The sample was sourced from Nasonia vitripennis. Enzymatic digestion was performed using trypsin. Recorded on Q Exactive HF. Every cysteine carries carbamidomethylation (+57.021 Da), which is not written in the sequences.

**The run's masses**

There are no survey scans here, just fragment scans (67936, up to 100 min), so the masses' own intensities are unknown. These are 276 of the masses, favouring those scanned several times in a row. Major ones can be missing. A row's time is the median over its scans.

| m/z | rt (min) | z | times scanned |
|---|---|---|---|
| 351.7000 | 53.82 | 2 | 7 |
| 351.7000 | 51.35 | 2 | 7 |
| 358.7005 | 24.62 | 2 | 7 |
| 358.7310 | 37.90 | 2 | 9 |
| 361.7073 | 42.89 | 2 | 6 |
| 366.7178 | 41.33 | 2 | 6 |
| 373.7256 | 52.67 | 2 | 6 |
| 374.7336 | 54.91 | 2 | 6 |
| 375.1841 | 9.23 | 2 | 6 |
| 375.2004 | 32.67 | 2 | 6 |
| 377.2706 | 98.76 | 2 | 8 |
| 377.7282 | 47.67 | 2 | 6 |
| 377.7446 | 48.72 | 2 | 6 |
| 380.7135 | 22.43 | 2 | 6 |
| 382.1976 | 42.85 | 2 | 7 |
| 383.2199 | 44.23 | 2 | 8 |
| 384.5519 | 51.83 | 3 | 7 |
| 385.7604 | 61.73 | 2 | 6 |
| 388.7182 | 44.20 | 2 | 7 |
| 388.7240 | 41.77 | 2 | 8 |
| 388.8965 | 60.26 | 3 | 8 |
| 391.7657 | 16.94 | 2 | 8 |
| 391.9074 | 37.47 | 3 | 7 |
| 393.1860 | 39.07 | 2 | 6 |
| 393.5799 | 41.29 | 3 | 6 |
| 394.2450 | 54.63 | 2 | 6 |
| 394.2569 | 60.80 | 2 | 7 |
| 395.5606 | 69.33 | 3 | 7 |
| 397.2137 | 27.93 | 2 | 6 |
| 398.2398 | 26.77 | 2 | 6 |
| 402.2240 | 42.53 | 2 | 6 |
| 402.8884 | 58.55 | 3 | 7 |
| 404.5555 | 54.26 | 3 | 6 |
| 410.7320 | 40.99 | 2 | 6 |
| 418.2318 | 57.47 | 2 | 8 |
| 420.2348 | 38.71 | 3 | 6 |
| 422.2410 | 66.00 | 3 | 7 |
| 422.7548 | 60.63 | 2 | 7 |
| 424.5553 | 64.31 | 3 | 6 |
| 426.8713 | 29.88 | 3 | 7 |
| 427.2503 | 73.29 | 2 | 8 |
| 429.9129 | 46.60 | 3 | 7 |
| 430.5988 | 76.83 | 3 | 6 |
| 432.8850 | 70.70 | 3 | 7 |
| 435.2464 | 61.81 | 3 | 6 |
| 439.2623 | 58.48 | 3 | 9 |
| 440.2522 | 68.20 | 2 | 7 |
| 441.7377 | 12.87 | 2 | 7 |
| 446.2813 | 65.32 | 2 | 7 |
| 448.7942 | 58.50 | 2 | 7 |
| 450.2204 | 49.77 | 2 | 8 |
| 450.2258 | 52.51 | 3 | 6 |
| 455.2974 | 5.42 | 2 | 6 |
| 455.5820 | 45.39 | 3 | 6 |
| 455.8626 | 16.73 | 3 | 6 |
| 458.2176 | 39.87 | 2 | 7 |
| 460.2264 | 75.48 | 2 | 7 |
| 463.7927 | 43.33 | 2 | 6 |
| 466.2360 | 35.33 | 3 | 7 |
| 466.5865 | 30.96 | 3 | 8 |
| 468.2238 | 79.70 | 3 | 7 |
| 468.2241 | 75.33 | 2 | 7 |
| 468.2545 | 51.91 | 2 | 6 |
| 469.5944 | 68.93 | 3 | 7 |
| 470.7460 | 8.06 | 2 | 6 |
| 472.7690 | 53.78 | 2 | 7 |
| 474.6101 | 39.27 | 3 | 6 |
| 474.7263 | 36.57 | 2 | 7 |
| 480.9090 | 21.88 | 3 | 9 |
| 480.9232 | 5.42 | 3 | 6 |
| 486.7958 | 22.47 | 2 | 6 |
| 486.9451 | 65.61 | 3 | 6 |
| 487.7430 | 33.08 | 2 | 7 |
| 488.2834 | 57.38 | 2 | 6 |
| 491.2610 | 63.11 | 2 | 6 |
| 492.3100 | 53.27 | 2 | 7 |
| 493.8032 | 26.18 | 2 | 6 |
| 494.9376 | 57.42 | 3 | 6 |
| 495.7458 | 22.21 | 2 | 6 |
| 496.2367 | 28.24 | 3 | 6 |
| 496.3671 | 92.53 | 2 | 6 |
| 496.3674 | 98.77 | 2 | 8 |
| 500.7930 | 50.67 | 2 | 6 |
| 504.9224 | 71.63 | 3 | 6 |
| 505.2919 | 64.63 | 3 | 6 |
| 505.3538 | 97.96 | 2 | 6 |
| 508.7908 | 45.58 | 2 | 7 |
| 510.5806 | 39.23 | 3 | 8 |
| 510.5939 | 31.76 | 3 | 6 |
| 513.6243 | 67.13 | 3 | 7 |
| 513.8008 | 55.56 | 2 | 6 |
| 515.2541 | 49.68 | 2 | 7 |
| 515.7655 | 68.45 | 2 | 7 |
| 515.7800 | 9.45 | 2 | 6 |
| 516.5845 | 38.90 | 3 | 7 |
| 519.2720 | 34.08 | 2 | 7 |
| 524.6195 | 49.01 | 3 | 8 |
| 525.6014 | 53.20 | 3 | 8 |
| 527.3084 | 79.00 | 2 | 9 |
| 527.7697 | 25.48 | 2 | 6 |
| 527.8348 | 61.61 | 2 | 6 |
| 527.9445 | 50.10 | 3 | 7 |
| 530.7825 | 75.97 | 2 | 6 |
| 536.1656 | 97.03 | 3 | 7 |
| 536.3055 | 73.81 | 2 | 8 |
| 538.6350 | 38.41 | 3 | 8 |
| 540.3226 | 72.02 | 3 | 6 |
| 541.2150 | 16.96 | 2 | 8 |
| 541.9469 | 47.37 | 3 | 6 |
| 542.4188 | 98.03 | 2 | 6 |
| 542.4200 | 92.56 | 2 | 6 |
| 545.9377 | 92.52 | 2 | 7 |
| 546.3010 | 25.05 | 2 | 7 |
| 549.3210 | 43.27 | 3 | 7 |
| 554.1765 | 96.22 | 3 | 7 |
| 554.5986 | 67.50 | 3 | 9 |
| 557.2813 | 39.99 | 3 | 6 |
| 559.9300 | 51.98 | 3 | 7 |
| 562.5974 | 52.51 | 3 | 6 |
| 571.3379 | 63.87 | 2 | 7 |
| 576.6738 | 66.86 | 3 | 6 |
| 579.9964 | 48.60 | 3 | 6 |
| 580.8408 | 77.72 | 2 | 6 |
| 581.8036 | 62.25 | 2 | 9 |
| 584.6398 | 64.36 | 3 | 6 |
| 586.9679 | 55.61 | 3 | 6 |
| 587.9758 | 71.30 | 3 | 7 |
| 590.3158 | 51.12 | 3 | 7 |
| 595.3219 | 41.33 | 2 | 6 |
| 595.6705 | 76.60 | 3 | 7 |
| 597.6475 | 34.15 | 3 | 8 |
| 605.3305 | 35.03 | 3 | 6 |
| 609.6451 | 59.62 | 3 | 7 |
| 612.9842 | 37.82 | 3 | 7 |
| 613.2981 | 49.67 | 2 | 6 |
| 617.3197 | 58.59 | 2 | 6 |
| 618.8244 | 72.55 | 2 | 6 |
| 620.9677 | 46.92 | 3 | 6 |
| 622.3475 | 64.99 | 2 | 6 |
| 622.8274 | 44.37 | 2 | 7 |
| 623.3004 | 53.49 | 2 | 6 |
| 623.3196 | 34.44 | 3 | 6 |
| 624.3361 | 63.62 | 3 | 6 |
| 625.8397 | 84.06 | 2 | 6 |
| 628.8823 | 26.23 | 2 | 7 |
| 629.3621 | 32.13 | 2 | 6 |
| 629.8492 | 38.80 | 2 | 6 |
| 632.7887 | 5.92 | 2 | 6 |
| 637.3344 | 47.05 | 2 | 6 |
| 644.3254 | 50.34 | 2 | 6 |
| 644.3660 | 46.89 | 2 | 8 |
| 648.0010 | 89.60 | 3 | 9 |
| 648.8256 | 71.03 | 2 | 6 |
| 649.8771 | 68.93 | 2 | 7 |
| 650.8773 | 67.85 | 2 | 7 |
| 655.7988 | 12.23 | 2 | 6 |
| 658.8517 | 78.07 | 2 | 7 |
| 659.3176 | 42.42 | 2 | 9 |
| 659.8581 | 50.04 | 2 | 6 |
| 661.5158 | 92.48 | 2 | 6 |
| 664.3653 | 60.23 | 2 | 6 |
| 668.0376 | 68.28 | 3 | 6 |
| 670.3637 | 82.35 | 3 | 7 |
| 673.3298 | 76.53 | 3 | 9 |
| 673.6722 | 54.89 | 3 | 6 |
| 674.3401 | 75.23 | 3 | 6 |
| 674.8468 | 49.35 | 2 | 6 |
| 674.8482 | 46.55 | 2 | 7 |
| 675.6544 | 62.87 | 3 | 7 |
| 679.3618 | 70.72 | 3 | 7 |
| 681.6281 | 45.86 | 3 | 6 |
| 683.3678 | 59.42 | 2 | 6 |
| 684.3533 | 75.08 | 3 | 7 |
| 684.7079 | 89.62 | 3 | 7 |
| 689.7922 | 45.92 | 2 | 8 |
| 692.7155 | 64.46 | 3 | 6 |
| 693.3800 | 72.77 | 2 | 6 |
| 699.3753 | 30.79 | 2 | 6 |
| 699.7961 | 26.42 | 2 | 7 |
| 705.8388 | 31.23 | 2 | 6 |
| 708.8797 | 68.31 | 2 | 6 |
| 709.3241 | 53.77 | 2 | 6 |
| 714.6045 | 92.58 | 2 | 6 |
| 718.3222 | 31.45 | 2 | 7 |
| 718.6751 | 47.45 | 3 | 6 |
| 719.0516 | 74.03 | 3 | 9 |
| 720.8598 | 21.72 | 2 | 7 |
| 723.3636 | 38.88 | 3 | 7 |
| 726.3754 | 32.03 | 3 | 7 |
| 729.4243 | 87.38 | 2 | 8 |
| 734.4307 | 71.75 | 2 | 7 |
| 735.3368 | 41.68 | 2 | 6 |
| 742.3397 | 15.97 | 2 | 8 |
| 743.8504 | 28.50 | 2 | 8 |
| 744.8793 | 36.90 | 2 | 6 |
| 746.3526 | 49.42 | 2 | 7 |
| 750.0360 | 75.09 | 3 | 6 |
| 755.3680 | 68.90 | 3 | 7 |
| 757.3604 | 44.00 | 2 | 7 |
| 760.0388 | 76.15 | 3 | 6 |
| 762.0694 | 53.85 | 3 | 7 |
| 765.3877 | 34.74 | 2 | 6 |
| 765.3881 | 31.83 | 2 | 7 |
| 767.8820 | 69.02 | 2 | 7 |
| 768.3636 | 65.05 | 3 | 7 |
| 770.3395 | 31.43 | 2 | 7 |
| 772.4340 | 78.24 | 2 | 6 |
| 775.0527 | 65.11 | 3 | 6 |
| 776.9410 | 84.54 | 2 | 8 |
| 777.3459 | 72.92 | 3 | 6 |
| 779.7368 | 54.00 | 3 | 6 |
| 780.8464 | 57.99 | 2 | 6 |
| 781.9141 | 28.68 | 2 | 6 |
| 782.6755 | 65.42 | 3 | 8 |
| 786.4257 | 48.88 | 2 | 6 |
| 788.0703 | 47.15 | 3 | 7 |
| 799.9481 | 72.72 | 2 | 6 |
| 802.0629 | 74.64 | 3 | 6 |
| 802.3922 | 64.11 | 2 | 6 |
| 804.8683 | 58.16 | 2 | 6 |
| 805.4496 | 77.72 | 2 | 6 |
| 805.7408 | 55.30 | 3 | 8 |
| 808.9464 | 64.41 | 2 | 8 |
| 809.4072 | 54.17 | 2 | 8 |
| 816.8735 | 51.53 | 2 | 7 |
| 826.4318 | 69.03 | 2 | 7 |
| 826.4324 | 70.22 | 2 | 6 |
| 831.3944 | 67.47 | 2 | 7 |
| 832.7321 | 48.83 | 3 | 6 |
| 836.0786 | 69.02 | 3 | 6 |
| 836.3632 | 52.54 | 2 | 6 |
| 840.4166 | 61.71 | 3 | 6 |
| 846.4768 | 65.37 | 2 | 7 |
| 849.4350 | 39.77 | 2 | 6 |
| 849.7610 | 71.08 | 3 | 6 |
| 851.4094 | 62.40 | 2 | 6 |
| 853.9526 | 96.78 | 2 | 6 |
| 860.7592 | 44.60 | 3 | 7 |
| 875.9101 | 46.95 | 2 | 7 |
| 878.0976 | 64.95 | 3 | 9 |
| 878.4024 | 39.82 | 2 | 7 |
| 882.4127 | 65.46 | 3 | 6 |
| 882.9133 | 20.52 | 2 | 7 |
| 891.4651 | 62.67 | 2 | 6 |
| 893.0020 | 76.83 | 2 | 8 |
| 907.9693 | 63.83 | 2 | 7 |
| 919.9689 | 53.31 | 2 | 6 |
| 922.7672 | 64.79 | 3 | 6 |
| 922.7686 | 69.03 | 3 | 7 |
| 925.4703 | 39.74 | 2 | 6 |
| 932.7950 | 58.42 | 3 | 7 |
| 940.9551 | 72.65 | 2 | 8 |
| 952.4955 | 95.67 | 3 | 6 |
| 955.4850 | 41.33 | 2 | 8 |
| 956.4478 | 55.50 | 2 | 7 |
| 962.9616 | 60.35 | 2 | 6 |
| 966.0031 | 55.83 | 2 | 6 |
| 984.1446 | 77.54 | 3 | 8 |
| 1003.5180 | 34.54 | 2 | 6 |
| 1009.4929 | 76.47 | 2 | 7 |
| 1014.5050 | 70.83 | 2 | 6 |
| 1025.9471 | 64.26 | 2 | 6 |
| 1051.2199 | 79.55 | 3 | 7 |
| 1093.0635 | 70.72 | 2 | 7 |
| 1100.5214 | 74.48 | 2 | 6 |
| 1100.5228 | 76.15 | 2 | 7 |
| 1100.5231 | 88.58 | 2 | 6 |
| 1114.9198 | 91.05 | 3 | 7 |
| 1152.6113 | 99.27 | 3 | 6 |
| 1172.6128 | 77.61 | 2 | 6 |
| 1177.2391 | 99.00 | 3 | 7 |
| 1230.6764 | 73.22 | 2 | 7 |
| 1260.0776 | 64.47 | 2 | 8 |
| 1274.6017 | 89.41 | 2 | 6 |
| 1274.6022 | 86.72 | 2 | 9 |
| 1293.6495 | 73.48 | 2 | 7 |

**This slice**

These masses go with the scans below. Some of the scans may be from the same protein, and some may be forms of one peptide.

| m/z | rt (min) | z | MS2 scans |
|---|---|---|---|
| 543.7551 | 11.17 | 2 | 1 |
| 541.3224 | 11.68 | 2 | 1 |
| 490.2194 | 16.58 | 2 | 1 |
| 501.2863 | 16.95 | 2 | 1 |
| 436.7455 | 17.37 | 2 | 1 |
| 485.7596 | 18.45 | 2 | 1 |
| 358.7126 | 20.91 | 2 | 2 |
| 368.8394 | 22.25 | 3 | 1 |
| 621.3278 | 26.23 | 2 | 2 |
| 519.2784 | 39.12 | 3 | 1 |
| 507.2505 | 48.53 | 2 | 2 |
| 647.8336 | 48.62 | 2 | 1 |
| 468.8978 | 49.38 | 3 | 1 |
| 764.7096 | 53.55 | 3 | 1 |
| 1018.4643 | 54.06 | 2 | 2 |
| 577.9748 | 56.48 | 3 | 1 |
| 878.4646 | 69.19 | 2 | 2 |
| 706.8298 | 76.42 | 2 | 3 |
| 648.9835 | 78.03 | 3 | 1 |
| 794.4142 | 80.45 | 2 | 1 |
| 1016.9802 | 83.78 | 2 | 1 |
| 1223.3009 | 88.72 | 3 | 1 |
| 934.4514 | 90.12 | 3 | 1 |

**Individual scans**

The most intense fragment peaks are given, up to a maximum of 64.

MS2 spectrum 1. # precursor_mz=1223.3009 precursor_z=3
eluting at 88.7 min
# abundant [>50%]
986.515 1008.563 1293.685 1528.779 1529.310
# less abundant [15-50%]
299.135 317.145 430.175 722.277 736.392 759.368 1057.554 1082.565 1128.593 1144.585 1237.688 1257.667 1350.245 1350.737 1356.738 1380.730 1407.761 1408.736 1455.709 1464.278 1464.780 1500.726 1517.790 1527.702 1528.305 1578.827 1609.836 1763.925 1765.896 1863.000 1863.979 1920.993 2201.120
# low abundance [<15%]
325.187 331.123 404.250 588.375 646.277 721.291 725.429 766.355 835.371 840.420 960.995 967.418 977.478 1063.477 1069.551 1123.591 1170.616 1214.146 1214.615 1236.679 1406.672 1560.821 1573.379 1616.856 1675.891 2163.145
Proposed peptide: TNTMYGALDLPNIVSNVVFVHGSIDPWHALGVTK with an M+2 precursor [99%]
Protein: Serine protease K12H4.7 (A0A7M7QNF4)
Fragment ions: {"y9": 1008.563, "y24^2": 1293.685, "y25^2+i": 1350.737, "b3": 317.145, "y27^2+i": 1464.780, "y14": 1517.790, "y13": 1380.730, "b3-18": 299.135, "y26^2": 1407.761, "y29^2": 1528.305, "y25^2": 1350.245, "y16": 1763.925, "y27^2": 1464.278, "b4-18": 430.175, "b7-17": 722.277, "y30^2": 1609.836, "y17": 1863.000, "y11+i": 1237.688, "y6": 588.375, "y10": 1123.591, "y7": 725.429, "b7-18": 721.291, "y4": 404.250, "b8-17": 835.371, "y15": 1616.856, "y20": 2163.145, "b9": 967.418, "LPN internal": 325.187, "y11": 1236.679, "b10-17": 1063.477}

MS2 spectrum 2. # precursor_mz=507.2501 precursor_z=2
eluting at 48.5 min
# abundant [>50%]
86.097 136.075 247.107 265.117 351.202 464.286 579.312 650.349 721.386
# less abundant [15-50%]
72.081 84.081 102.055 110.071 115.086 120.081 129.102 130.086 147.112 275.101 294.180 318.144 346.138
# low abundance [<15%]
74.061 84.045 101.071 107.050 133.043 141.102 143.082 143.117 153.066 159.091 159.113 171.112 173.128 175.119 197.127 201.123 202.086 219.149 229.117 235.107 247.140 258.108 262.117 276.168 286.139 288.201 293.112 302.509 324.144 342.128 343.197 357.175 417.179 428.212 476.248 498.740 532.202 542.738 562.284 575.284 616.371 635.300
Proposed peptide: EYAADIGFK [99%]
Protein: Small ribosomal subunit protein uS14 (A0A7M7LJ12)
Fragment ions: {"imm(L/I)": 86.097, "y7": 721.386, "a2": 265.117, "imm(Y)": 136.075, "y6": 650.349, "y5": 579.312, "y4": 464.286, "y3": 351.202, "y1-18": 129.102, "y1": 147.112, "imm(F)": 120.081, "b3-18": 346.138, "y2": 294.180, "b2-18": 275.101, "imm(K-17)": 84.081, "a1": 102.055, "AA-28 internal": 115.086, "y1-17": 130.086, "AAD internal": 258.108, "AA internal": 143.082, "imm(E-18)": 84.045, "DIG internal": 286.139, "b2": 293.112, "DI-28 internal": 201.123, "b4-18": 417.179, "IG-28 internal": 143.117, "p-17^2": 498.740, "IG internal": 171.112, "YA internal": 235.107, "ADIG internal": 357.175, "b5-18": 532.202, "y2-18": 276.168, "DI internal": 229.117, "y5-17": 562.284}

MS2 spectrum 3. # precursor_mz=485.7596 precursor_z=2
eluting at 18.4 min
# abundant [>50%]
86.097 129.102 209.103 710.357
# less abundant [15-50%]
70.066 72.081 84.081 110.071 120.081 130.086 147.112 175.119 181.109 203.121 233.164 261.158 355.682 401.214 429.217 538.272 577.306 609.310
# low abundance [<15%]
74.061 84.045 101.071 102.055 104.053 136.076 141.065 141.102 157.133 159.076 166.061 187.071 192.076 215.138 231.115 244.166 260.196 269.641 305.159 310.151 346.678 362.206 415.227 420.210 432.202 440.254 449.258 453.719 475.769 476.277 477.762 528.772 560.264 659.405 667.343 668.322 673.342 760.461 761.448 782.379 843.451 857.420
Proposed peptide: IFTAHPER [99%]
Protein: Phospholipase A-2-activating protein (100122476, A0A7M7G7F3)
Fragment ions: {"imm(L/I)": 86.097, "AH internal": 209.103, "y6": 710.357, "a2": 233.164, "imm(H)": 110.071, "y3": 401.214, "imm(F)": 120.081, "y1": 175.119, "y7^2": 429.217, "b2": 261.158, "imm(P)": 70.066, "y4": 538.272, "y6^2": 355.682, "y5": 609.310, "AH-28 internal": 181.109, "y4^2": 269.641, "b4-18": 415.227, "TAH internal": 310.151, "y7-18^2": 420.210, "imm(E-18)": 84.045, "y7": 857.420, "b3": 362.206, "y5^2": 305.159, "imm(E)": 102.055, "y6-18^2": 346.678, "imm(T)": 74.061}

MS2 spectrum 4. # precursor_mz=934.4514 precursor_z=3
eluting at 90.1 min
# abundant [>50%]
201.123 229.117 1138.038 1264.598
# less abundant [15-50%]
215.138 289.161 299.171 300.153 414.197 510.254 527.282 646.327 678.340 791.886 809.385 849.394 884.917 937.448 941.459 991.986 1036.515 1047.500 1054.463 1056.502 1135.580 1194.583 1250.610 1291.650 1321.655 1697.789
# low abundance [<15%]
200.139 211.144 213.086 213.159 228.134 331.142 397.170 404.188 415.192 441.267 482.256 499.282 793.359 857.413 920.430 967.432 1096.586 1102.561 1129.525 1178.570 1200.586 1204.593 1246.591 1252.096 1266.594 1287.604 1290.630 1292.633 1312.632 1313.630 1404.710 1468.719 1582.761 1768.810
Proposed peptide: DIANLYETLADNFADVVQYNKDNR [99%]
Protein: Serine protease K12H4.7 (A0A7M7QNF4)
Fragment ions: {"a2": 201.123, "y19^2": 1138.038, "b2": 229.117, "y7": 937.448, "y18^2": 1056.502, "b5": 527.282, "y2": 289.161, "y15^2": 884.917, "y8": 1036.515, "b4": 414.197, "y11": 1321.655, "y17^2": 991.986, "y6": 809.385, "y10": 1250.610, "y9": 1135.580, "y16^2": 941.459, "y5": 646.327, "y18-18^2": 1047.500, "b3": 300.153, "y20^2": 1194.583, "y13^2": 791.886, "b5-17": 510.254, "y14^2": 849.394, "y14": 1697.789, "TL internal": 215.138, "IAN internal": 299.171, "NL-28 internal": 200.139, "y19-17^2": 1129.525, "y15": 1768.810, "b4-17": 397.170, "y13": 1582.761, "y12": 1468.719, "NL internal": 228.134, "y3": 404.188, "b8": 920.430}

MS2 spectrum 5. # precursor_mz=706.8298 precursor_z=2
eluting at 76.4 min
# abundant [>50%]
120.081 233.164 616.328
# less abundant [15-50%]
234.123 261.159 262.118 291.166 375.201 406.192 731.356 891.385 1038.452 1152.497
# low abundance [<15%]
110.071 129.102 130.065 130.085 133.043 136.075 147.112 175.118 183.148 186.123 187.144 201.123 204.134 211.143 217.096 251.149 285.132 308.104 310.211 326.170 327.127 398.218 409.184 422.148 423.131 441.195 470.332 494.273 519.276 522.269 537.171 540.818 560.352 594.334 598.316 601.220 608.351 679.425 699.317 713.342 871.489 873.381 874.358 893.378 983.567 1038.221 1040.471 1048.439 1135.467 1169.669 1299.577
Proposed peptide: LFNFCDPIDSGK [99%]
Protein: Serine protease K12H4.7 (A0A7M7QNF4)
Fragment ions: {"y6": 616.328, "a2": 233.164, "imm(F)": 120.081, "y8": 891.385, "y10": 1152.497, "b2": 261.159, "y9": 1038.452, "b3": 375.201, "FN-28 internal": 234.123, "y7": 731.356, "y4": 406.192, "FN internal": 262.118, "y3": 291.166, "y1-18": 129.102, "y10-17": 1135.467, "DPI internal": 326.170, "y2": 204.134, "y1": 147.112, "y6-18": 598.316, "b4": 522.269, "FNF internal": 409.184, "FCD internal": 423.131, "NFC internal": 422.148, "PI internal": 211.143, "y1-17": 130.085, "PI-28 internal": 183.148, "NFCD internal": 537.171, "y8-17": 874.358, "a4": 494.273, "imm(C(cam))": 133.043, "y7-18": 713.342, "DPID internal": 441.195, "y2-18": 186.123, "FC internal": 308.104, "y5": 519.276, "y8-18": 873.381}

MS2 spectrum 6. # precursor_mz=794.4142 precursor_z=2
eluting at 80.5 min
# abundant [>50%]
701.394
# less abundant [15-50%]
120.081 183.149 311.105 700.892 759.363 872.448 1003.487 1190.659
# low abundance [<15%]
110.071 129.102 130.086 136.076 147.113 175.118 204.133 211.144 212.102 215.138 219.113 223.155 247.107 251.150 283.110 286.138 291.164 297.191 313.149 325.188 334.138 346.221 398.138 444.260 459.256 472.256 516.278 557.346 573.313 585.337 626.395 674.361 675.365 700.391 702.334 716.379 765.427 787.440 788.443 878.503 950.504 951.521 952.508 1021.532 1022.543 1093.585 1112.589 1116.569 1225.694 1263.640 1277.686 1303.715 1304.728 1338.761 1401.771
Proposed peptide: GGPIFLMIGGEGPASGK [99%]
Protein: Serine protease K12H4.7 (A0A7M7QNF4)
Fragment ions: {"y9": 759.363, "y10": 872.448, "y11": 1003.487, "imm(F)": 120.081, "y12": 1116.569, "y13": 1263.640, "b3": 212.102, "a4": 297.191, "y6": 516.278, "y1-18": 129.102, "a5": 444.260, "y8": 702.334, "b5": 472.256, "y5": 459.256, "y1": 147.113, "b4": 325.188, "b7": 716.379, "b6": 585.337, "a6": 557.346, "y1-17": 130.086, "y3": 291.164, "GPAS internal": 313.149, "y2": 204.133}
Apparently also in the isolation window: M[+15.9949]YSPSQIGAFVLMK, charge 2, m/z 794.40; its peaks: b2 311.105, b3 398.138, y7 765.427, y11 1190.659, y12 1277.686

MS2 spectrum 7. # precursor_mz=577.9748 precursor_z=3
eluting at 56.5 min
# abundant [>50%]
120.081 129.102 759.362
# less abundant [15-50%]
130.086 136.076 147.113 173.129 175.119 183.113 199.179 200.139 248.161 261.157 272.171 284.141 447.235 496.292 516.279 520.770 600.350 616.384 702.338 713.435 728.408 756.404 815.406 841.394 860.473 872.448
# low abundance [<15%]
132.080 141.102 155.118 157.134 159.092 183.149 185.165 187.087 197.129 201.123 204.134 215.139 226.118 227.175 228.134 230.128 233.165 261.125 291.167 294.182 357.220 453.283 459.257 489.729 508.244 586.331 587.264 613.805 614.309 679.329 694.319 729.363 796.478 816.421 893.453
Relative to scan 6, the neutral mass is about 144.09 Da heavier. Shared peaks include that scan's y1, y2, y3, y5, y6, y8, y9 and y10. Moved by the same mass: scan 6's b7 to 860.473 (b8 here).
Proposed peptide: KGGPIFLM[+15.9949]IGGEGPASGK [99%]
Protein: Serine protease K12H4.7 (A0A7M7QNF4)
Fragment ions: {"y1-18": 129.102, "y9": 759.362, "imm(F)": 120.081, "b6": 600.350, "b7": 713.435, "y1": 147.113, "y6": 516.279, "y8": 702.338, "y10": 872.448, "y1-17": 130.086, "b8": 860.473, "b5": 453.283, "b3-17": 226.118, "y3": 291.167, "y5": 459.257, "IGG internal": 228.134, "b7^2": 357.220, "y2": 204.134}

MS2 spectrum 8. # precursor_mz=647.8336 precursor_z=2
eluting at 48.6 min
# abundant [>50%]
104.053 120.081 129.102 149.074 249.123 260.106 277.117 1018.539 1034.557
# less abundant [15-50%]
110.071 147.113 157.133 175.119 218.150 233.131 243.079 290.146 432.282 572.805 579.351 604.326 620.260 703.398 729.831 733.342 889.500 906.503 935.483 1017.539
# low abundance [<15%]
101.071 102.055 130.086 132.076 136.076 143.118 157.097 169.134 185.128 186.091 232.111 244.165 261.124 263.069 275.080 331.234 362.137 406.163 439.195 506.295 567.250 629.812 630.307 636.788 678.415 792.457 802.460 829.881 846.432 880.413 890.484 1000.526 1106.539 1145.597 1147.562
Proposed peptide: FEESVVNTELK [90%]
Protein: Phospholipase A-2-activating protein (100122476, A0A7M7G7F3)
Fragment ions: {"y1-18": 129.102, "imm(F)": 120.081, "a2": 249.123, "y9": 1018.539, "b2": 277.117, "y1": 147.113, "y6": 703.398, "y8": 889.500, "y5": 604.326, "y7": 802.460, "y1-17": 130.086, "y9-18": 1000.526, "b3": 406.163, "y10": 1147.562, "imm(E)": 102.055}
Apparently also in the isolation window: MQQNNVFTIAK, charge 2, m/z 647.33; its peaks: y2 218.150, b2 260.106, y3 331.234, y4 432.282, y5 579.351, y6 678.415, y7 792.457, y8 906.503, y9 1034.557

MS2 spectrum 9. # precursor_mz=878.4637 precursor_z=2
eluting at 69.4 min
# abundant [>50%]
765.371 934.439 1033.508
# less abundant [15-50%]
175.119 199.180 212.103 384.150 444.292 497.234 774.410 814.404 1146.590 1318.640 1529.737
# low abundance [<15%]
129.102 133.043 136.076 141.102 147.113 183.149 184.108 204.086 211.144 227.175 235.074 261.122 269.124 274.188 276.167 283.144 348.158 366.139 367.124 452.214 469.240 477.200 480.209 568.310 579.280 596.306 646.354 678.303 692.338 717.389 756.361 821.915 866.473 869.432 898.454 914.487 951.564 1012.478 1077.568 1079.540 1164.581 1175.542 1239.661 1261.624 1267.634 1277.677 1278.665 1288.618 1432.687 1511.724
Proposed peptide: LLPNGDIVCGASDGLVR [90%]
Protein: Phospholipase A-2-activating protein (100122476, A0A7M7G7F3)
Fragment ions: {"y15^2": 765.371, "y9": 934.439, "y10": 1033.508, "PNGD internal": 384.150, "y8": 774.410, "y4": 444.292, "y15": 1529.737, "a2": 199.180, "PN internal": 212.103, "y1": 175.119, "y13": 1318.640, "PNGDI internal": 497.234, "y11": 1146.590, "y15-18^2": 756.361, "PNGDIV internal": 596.306, "y6": 646.354, "y14": 1432.687, "PNG internal": 269.124, "b2": 227.175, "y16^2": 821.915, "y12": 1261.624, "LP-28 internal": 183.149, "y15-18": 1511.724, "y7": 717.389, "y2": 274.188, "LP internal": 211.144, "PN-28 internal": 184.108, "imm(C(cam))": 133.043}

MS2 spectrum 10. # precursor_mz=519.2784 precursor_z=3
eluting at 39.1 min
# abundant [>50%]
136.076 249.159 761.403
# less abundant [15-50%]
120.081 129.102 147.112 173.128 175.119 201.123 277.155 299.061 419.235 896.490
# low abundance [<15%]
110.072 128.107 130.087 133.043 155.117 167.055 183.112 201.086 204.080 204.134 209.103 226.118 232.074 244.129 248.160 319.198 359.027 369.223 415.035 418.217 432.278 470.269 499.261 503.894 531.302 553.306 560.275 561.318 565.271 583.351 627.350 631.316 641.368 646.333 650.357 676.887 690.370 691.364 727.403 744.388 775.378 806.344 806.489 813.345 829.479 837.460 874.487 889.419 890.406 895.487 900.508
Proposed peptide: no confident match

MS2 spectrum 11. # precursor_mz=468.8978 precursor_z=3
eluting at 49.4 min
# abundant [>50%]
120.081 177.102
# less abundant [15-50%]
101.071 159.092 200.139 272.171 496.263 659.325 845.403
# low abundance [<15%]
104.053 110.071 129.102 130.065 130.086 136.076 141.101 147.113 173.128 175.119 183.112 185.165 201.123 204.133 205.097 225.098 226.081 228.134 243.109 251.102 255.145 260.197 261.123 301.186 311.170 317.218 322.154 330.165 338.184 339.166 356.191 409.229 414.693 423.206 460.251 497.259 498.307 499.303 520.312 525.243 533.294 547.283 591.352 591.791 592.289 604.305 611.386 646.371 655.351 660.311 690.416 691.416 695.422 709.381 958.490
Proposed peptide: GFQNIWYSHPR [99%]
Protein: Small ribosomal subunit protein uS14 (A0A7M7LJ12)
Fragment ions: {"imm(F)": 120.081, "a2": 177.102, "y6": 845.403, "y5": 659.325, "y4": 496.263, "y2": 272.171, "imm(W)": 159.092, "NI-28 internal": 200.139, "imm(Q)": 101.071, "imm(Y)": 136.076, "YS internal": 251.102, "b2": 205.097, "SH internal": 225.098, "y6-17^2": 414.693, "y9-17^2": 592.289, "QN internal": 243.109, "y1": 175.119, "y3": 409.229, "y9-18^2": 591.791, "imm(H)": 110.071, "y5^2": 330.165, "y7": 958.490, "NI internal": 228.134, "y6^2": 423.206, "y2-17": 255.145, "QNI internal": 356.191}

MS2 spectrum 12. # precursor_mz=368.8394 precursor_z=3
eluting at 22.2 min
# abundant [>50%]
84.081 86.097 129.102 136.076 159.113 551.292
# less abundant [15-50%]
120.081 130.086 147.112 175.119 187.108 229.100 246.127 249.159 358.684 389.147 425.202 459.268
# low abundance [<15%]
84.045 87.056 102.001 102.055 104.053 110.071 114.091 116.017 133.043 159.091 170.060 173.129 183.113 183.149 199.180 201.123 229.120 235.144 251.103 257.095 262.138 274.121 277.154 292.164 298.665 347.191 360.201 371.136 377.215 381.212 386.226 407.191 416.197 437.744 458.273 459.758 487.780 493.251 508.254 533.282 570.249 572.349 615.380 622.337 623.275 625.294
Proposed peptide: CLDYKYDK [99%]
Protein: Serine protease K12H4.7 (A0A7M7QNF4)
Fragment ions: {"imm(Y)": 136.076, "imm(L/I)": 86.097, "y1-18": 129.102, "imm(K-17)": 84.081, "y1": 147.112, "a2": 246.127, "y3": 425.202, "y1-17": 130.086, "y5^2": 358.684, "b3": 389.147, "y6^2": 416.197, "a1": 133.043, "y4^2": 277.154, "y2": 262.138, "b2": 274.121, "y3-18": 407.191, "b3-18": 371.136}

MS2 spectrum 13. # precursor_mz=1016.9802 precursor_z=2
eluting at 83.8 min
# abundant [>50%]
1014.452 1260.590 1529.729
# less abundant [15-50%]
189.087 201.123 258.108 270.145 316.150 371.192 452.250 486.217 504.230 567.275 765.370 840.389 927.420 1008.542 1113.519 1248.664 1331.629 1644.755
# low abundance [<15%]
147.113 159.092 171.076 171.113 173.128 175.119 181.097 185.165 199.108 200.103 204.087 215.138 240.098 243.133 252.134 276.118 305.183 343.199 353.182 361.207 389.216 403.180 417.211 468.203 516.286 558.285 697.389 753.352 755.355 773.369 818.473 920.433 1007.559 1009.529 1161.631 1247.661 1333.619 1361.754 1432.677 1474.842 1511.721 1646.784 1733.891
Proposed peptide: TSSLDPTAFVSSSWDFSAK [99%]
Protein: Phospholipase A-2-activating protein (100122476, A0A7M7G7F3)
Fragment ions: {"y14": 1529.729, "y9": 1014.452, "y11": 1260.590, "y10": 1113.519, "b3-18": 258.108, "SLD internal": 316.150, "b5": 504.230, "y12": 1331.629, "y14^2": 765.370, "y8": 927.420, "y15": 1644.755, "y4": 452.250, "y2-17": 201.123, "b4-18": 371.192, "PTA internal": 270.145, "b2": 189.087, "b5-18": 486.217, "y7": 840.389, "y5": 567.275, "y13": 1432.677, "PTAF internal": 417.211, "y3": 305.183, "y6": 753.352, "b8": 773.369, "b3": 276.118, "PTA-18 internal": 252.134, "b2-18": 171.076, "PTAFV internal": 516.286, "b8-18": 755.355, "y14-18": 1511.721, "SSLD internal": 403.180, "PT internal": 199.108, "y1": 147.113, "PT-28 internal": 171.113, "b9": 920.433, "imm(W)": 159.092, "PT-18 internal": 181.097}

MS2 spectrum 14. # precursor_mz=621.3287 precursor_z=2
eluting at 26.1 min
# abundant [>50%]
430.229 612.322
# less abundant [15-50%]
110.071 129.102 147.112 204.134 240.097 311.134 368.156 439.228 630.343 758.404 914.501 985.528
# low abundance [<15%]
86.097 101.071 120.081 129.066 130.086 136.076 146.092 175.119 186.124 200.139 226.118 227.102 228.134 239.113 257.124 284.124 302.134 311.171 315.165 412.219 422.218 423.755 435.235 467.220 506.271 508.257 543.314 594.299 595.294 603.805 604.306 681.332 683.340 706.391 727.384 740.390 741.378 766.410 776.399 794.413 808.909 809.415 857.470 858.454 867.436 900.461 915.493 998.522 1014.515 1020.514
Proposed peptide: QQAGVQSLPEGK [99%]
Protein: Phospholipase A-2-activating protein (100122476, A0A7M7G7F3)
Fragment ions: {"y4": 430.229, "y1-18": 129.102, "y2": 204.134, "b4-17": 368.156, "b2-17": 240.097, "b3-17": 311.134, "y10": 985.528, "y6": 630.343, "y7": 758.404, "y9": 914.501, "y1": 147.112, "y7-17": 741.378, "imm(L/I)": 86.097, "VQ-28 internal": 200.139, "b5-17": 467.220, "a1": 101.071, "b8-18": 794.413, "VQ internal": 228.134, "b2-18": 239.113, "b2": 257.124, "y4-18": 412.219, "y5": 543.314, "AG internal": 129.066, "y1-17": 130.086, "PE internal": 227.102, "PEG internal": 284.124, "b7-18": 681.332, "y7-18": 740.390, "y8": 857.470, "b6-18": 594.299, "b10-18": 1020.514, "y3-18": 315.165, "y2-18": 186.124}

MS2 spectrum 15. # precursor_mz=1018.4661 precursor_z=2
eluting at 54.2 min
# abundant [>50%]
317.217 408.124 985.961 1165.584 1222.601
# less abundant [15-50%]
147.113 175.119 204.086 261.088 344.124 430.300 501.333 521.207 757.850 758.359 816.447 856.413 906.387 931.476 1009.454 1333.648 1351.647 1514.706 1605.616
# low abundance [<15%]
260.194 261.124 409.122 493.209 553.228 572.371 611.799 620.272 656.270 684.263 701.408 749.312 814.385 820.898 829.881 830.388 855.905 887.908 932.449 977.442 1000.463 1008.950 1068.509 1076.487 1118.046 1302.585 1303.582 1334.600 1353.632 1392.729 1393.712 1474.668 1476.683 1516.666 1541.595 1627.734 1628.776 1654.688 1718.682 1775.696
Proposed peptide: none found

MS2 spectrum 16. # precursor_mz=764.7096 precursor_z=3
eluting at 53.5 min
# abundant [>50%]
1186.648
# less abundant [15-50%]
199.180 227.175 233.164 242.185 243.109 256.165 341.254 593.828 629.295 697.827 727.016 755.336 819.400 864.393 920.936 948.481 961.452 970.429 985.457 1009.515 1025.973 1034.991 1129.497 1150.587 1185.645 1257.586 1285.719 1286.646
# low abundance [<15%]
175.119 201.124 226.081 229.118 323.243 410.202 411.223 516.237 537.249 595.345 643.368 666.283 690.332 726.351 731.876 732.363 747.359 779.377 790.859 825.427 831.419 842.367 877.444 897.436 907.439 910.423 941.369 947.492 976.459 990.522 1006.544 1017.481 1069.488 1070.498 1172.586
Proposed peptide: LKEEMDAARPTGDLDEVFQK [60%]
Protein: Uncharacterized protein (103316540, A0A7M7H654), if the peptide is right
Fragment ions: {"y18^2": 1025.973, "b2": 242.185, "y17^2": 961.452, "y19^3": 727.016, "y15^2": 831.419, "y6-18": 747.359, "y8-17": 976.459}

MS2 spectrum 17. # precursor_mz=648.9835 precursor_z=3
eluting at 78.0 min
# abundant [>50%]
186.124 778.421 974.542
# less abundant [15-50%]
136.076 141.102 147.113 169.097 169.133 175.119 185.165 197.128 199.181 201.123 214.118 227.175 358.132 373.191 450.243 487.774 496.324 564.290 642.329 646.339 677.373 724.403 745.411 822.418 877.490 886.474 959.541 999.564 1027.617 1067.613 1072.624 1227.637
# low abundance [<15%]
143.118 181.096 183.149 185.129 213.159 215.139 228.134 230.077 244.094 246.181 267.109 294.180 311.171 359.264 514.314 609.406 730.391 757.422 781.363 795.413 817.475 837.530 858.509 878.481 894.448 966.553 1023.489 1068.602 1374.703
Proposed peptide: NVNDQFCTEDLLHLVK [90%]
Protein: Phospholipase A-2-activating protein (100122476, A0A7M7G7F3)
Fragment ions: {"a2": 186.124, "y1": 147.113, "y9": 1067.613, "y4": 496.324, "y10": 1227.637, "b2": 214.118, "NDQ internal": 358.132, "y11": 1374.703, "y3": 359.264, "y2": 246.181, "y8": 966.553, "y5": 609.406}

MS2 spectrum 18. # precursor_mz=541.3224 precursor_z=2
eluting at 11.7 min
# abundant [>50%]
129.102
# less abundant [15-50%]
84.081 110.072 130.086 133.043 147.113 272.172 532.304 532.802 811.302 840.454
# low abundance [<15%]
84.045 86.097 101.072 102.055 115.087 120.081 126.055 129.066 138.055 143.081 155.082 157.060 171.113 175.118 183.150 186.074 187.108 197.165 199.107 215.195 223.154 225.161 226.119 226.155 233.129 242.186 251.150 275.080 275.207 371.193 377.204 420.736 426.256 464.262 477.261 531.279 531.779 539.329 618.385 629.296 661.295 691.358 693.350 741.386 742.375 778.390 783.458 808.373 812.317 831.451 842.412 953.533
Proposed peptide: KIVHNITEK [95%]
Protein: Uncharacterized protein (103316540, A0A7M7H654)
Fragment ions: {"y1-18": 129.102, "imm(K-17)": 84.081, "y1": 147.113, "y7": 840.454, "imm(H)": 110.072, "p-17^2": 532.802, "y1-17": 130.086, "imm(L/I)": 86.097, "y6": 741.386, "y8": 953.533, "imm(E-18)": 84.045, "y7^2": 420.736, "b2": 242.186, "imm(E)": 102.055, "y3": 377.204, "b2-17": 225.161, "y6^2": 371.193, "IVHN internal": 464.262}

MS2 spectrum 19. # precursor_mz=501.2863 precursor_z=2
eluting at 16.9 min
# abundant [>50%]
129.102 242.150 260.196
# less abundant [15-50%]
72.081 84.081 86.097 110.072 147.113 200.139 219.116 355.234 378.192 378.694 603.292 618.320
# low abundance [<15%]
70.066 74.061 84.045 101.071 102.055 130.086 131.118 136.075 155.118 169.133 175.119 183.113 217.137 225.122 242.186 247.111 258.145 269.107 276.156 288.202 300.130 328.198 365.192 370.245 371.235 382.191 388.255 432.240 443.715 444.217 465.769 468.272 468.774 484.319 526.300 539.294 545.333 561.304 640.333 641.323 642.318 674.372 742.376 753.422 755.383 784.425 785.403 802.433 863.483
Proposed peptide: AKQELGDIK [99%]
Protein: Phospholipase A-2-activating protein (100122476, A0A7M7G7F3)
Fragment ions: {"y1-18": 129.102, "y2": 260.196, "imm(L/I)": 86.097, "y1": 147.113, "imm(K-17)": 84.081, "b2": 200.139, "y1-17": 130.086, "y7": 802.433, "imm(Q)": 101.071, "y2-18": 242.186, "y6": 674.372, "y4": 432.240, "y7-17": 785.403, "b7": 742.376, "y5": 545.333, "b3": 328.198, "y7-18": 784.425, "imm(E-18)": 84.045, "b2-17": 183.113, "y8^2": 465.769, "imm(E)": 102.055}

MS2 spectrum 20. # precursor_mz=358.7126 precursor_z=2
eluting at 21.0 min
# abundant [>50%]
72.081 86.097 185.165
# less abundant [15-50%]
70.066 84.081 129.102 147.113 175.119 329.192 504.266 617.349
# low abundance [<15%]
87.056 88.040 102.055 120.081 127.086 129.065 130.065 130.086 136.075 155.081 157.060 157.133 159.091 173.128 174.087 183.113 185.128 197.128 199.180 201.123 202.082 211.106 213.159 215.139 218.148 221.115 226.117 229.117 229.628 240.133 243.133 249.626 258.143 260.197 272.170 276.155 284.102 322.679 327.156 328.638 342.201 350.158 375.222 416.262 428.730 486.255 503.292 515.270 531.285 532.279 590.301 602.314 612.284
Proposed peptide: unidentified

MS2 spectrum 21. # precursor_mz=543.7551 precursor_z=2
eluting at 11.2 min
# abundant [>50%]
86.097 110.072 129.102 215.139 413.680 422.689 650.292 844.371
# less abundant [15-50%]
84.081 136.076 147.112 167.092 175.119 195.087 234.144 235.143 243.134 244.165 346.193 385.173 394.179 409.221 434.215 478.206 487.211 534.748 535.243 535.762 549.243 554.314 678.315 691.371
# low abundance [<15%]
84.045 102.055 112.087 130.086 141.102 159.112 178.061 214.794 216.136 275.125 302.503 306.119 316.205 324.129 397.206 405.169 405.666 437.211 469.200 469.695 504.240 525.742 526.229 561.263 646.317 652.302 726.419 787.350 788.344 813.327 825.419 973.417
Proposed peptide: LEGHTDCVR [99%]
Protein: Phospholipase A-2-activating protein (100122476, A0A7M7G7F3)
Fragment ions: {"y5": 650.292, "y7^2": 422.689, "imm(H)": 110.072, "y7": 844.371, "y7-18^2": 413.680, "imm(L/I)": 86.097, "a2": 215.139, "y8^2": 487.211, "y1": 175.119, "y6^2": 394.179, "p-18^2": 534.748, "y8-18^2": 478.206, "GH internal": 195.087, "y4": 549.243, "p-17^2": 535.243, "b2": 243.134, "y6-18^2": 385.173, "a4": 409.221, "y3": 434.215, "GH-28 internal": 167.092, "b4": 437.211, "y6": 787.350, "y4^2": 275.125, "y8": 973.417, "EGH-18 internal": 306.119, "b7": 813.327, "imm(E)": 102.055, "EGH internal": 324.129, "imm(E-18)": 84.045, "imm(R-17)": 112.087}

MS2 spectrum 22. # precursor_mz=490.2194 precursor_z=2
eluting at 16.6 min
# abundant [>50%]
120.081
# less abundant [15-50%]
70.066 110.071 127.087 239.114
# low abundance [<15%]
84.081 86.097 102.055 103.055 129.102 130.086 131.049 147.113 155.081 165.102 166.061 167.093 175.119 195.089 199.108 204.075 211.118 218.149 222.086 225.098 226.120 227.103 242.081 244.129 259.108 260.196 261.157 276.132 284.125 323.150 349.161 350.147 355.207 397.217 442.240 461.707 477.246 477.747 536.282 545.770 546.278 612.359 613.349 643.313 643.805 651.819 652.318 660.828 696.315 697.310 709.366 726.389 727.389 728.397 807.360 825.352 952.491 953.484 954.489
Proposed peptide: GPECFQNK [99%]
Protein: Uncharacterized protein (103316540, A0A7M7H654)
Fragment ions: {"imm(F)": 120.081, "a2": 127.087, "imm(P)": 70.066, "y1-18": 129.102, "b2": 155.081, "imm(K-17)": 84.081, "y1": 147.113, "FQ internal": 276.132, "y5": 696.315, "y2": 261.157, "y1-17": 130.086, "y7^2": 461.707, "y6": 825.352, "b3": 284.125, "y4": 536.282, "PE internal": 227.103, "PE-28 internal": 199.108, "y2-17": 244.129, "imm(E)": 102.055}

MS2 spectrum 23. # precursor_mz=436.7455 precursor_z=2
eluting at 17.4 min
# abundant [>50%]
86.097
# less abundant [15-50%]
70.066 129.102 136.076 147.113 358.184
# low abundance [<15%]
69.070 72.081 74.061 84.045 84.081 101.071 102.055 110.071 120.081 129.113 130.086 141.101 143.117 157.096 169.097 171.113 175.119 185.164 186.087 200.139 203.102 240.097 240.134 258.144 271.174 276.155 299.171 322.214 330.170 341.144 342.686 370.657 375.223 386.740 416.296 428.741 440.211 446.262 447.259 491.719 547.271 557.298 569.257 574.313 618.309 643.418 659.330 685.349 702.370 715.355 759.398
Proposed peptide: IGQQGLEK [99%]
Protein: Serine protease K12H4.7 (A0A7M7QNF4)
Fragment ions: {"imm(L/I)": 86.097, "y1-18": 129.102, "y1": 147.113, "y7": 759.398, "y4": 446.262, "b2": 171.113, "imm(K-17)": 84.081, "imm(Q)": 101.071, "y1-17": 130.086, "a2": 143.117, "y2-18": 258.144, "y6-18^2": 342.686, "y2": 276.155, "imm(E-18)": 84.045, "b3": 299.171, "y5": 574.313, "imm(E)": 102.055, "y5-17": 557.298, "y6-17": 685.349, "y6": 702.370, "GQ internal": 186.087, "a3": 271.174}

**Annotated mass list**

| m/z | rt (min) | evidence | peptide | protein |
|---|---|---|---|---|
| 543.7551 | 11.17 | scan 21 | LEGHTDCVR | Phospholipase A-2-activating protein (A0A7M7G7F3) |
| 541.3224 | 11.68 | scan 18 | KIVHNITEK | Uncharacterized protein (A0A7M7H654) |
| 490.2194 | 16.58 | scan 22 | GPECFQNK | Uncharacterized protein (A0A7M7H654) |
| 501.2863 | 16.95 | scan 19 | AKQELGDIK | Phospholipase A-2-activating protein (A0A7M7G7F3) |
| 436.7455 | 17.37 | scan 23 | IGQQGLEK | Serine protease K12H4.7 (A0A7M7QNF4) |
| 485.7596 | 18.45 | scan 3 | IFTAHPER | Phospholipase A-2-activating protein (A0A7M7G7F3) |
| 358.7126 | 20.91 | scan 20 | unassigned | - |
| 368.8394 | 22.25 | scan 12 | CLDYKYDK | Serine protease K12H4.7 (A0A7M7QNF4) |
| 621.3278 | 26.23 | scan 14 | QQAGVQSLPEGK | Phospholipase A-2-activating protein (A0A7M7G7F3) |
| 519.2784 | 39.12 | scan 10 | unassigned | - |
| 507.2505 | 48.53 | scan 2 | EYAADIGFK | Small ribosomal subunit protein uS14 (A0A7M7LJ12) |
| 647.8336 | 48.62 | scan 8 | FEESVVNTELK | Phospholipase A-2-activating protein (A0A7M7G7F3) |
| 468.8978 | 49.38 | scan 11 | GFQNIWYSHPR | Small ribosomal subunit protein uS14 (A0A7M7LJ12) |
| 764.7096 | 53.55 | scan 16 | LKEEMDAARPTGDLDEVFQK (uncertain) | Uncharacterized protein (A0A7M7H654), if the peptide is right |
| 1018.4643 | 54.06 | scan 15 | unassigned | - |
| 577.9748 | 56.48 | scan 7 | KGGPIFLM[+15.9949]IGGEGPASGK | Serine protease K12H4.7 (A0A7M7QNF4) |
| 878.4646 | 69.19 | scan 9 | LLPNGDIVCGASDGLVR | Phospholipase A-2-activating protein (A0A7M7G7F3) |
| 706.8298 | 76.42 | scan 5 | LFNFCDPIDSGK | Serine protease K12H4.7 (A0A7M7QNF4) |
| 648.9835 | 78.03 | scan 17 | NVNDQFCTEDLLHLVK | Phospholipase A-2-activating protein (A0A7M7G7F3) |
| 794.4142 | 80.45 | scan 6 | GGPIFLMIGGEGPASGK | Serine protease K12H4.7 (A0A7M7QNF4) |
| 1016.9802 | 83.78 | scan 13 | TSSLDPTAFVSSSWDFSAK | Phospholipase A-2-activating protein (A0A7M7G7F3) |
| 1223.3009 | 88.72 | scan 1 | TNTMYGALDLPNIVSNVVFVHGSIDPWHALGVTK with an M+2 precursor | Serine protease K12H4.7 (A0A7M7QNF4) |
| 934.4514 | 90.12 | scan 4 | DIANLYETLADNFADVVQYNKDNR | Serine protease K12H4.7 (A0A7M7QNF4) |

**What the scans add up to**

- Scans 1, 4, 5, 6, 7, 12 and 23: 7 peptides of Serine protease K12H4.7 (A0A7M7QNF4). These scans cover residues 78-95, 242-261, 266-289, 330-337 and 411-444 of its 493 residues.
- Scans 2 and 11: 2 peptides of Small ribosomal subunit protein uS14 (A0A7M7LJ12). These scans cover residues 48-58 and 91-99 of its 102 residues.
- Scans 3, 8, 9, 13, 14, 17, 19 and 21: 8 peptides of Phospholipase A-2-activating protein (100122476, A0A7M7G7F3). These scans cover residues 114-132, 186-194, 279-303, 313-332, 529-540 and 590-605 of its 766 residues.
- Scans 18 and 22: 2 peptides of Uncharacterized protein (103316540, A0A7M7H654). These scans cover residues 149-157 and 178-185 of its 312 residues. Scan 16 may belong here too.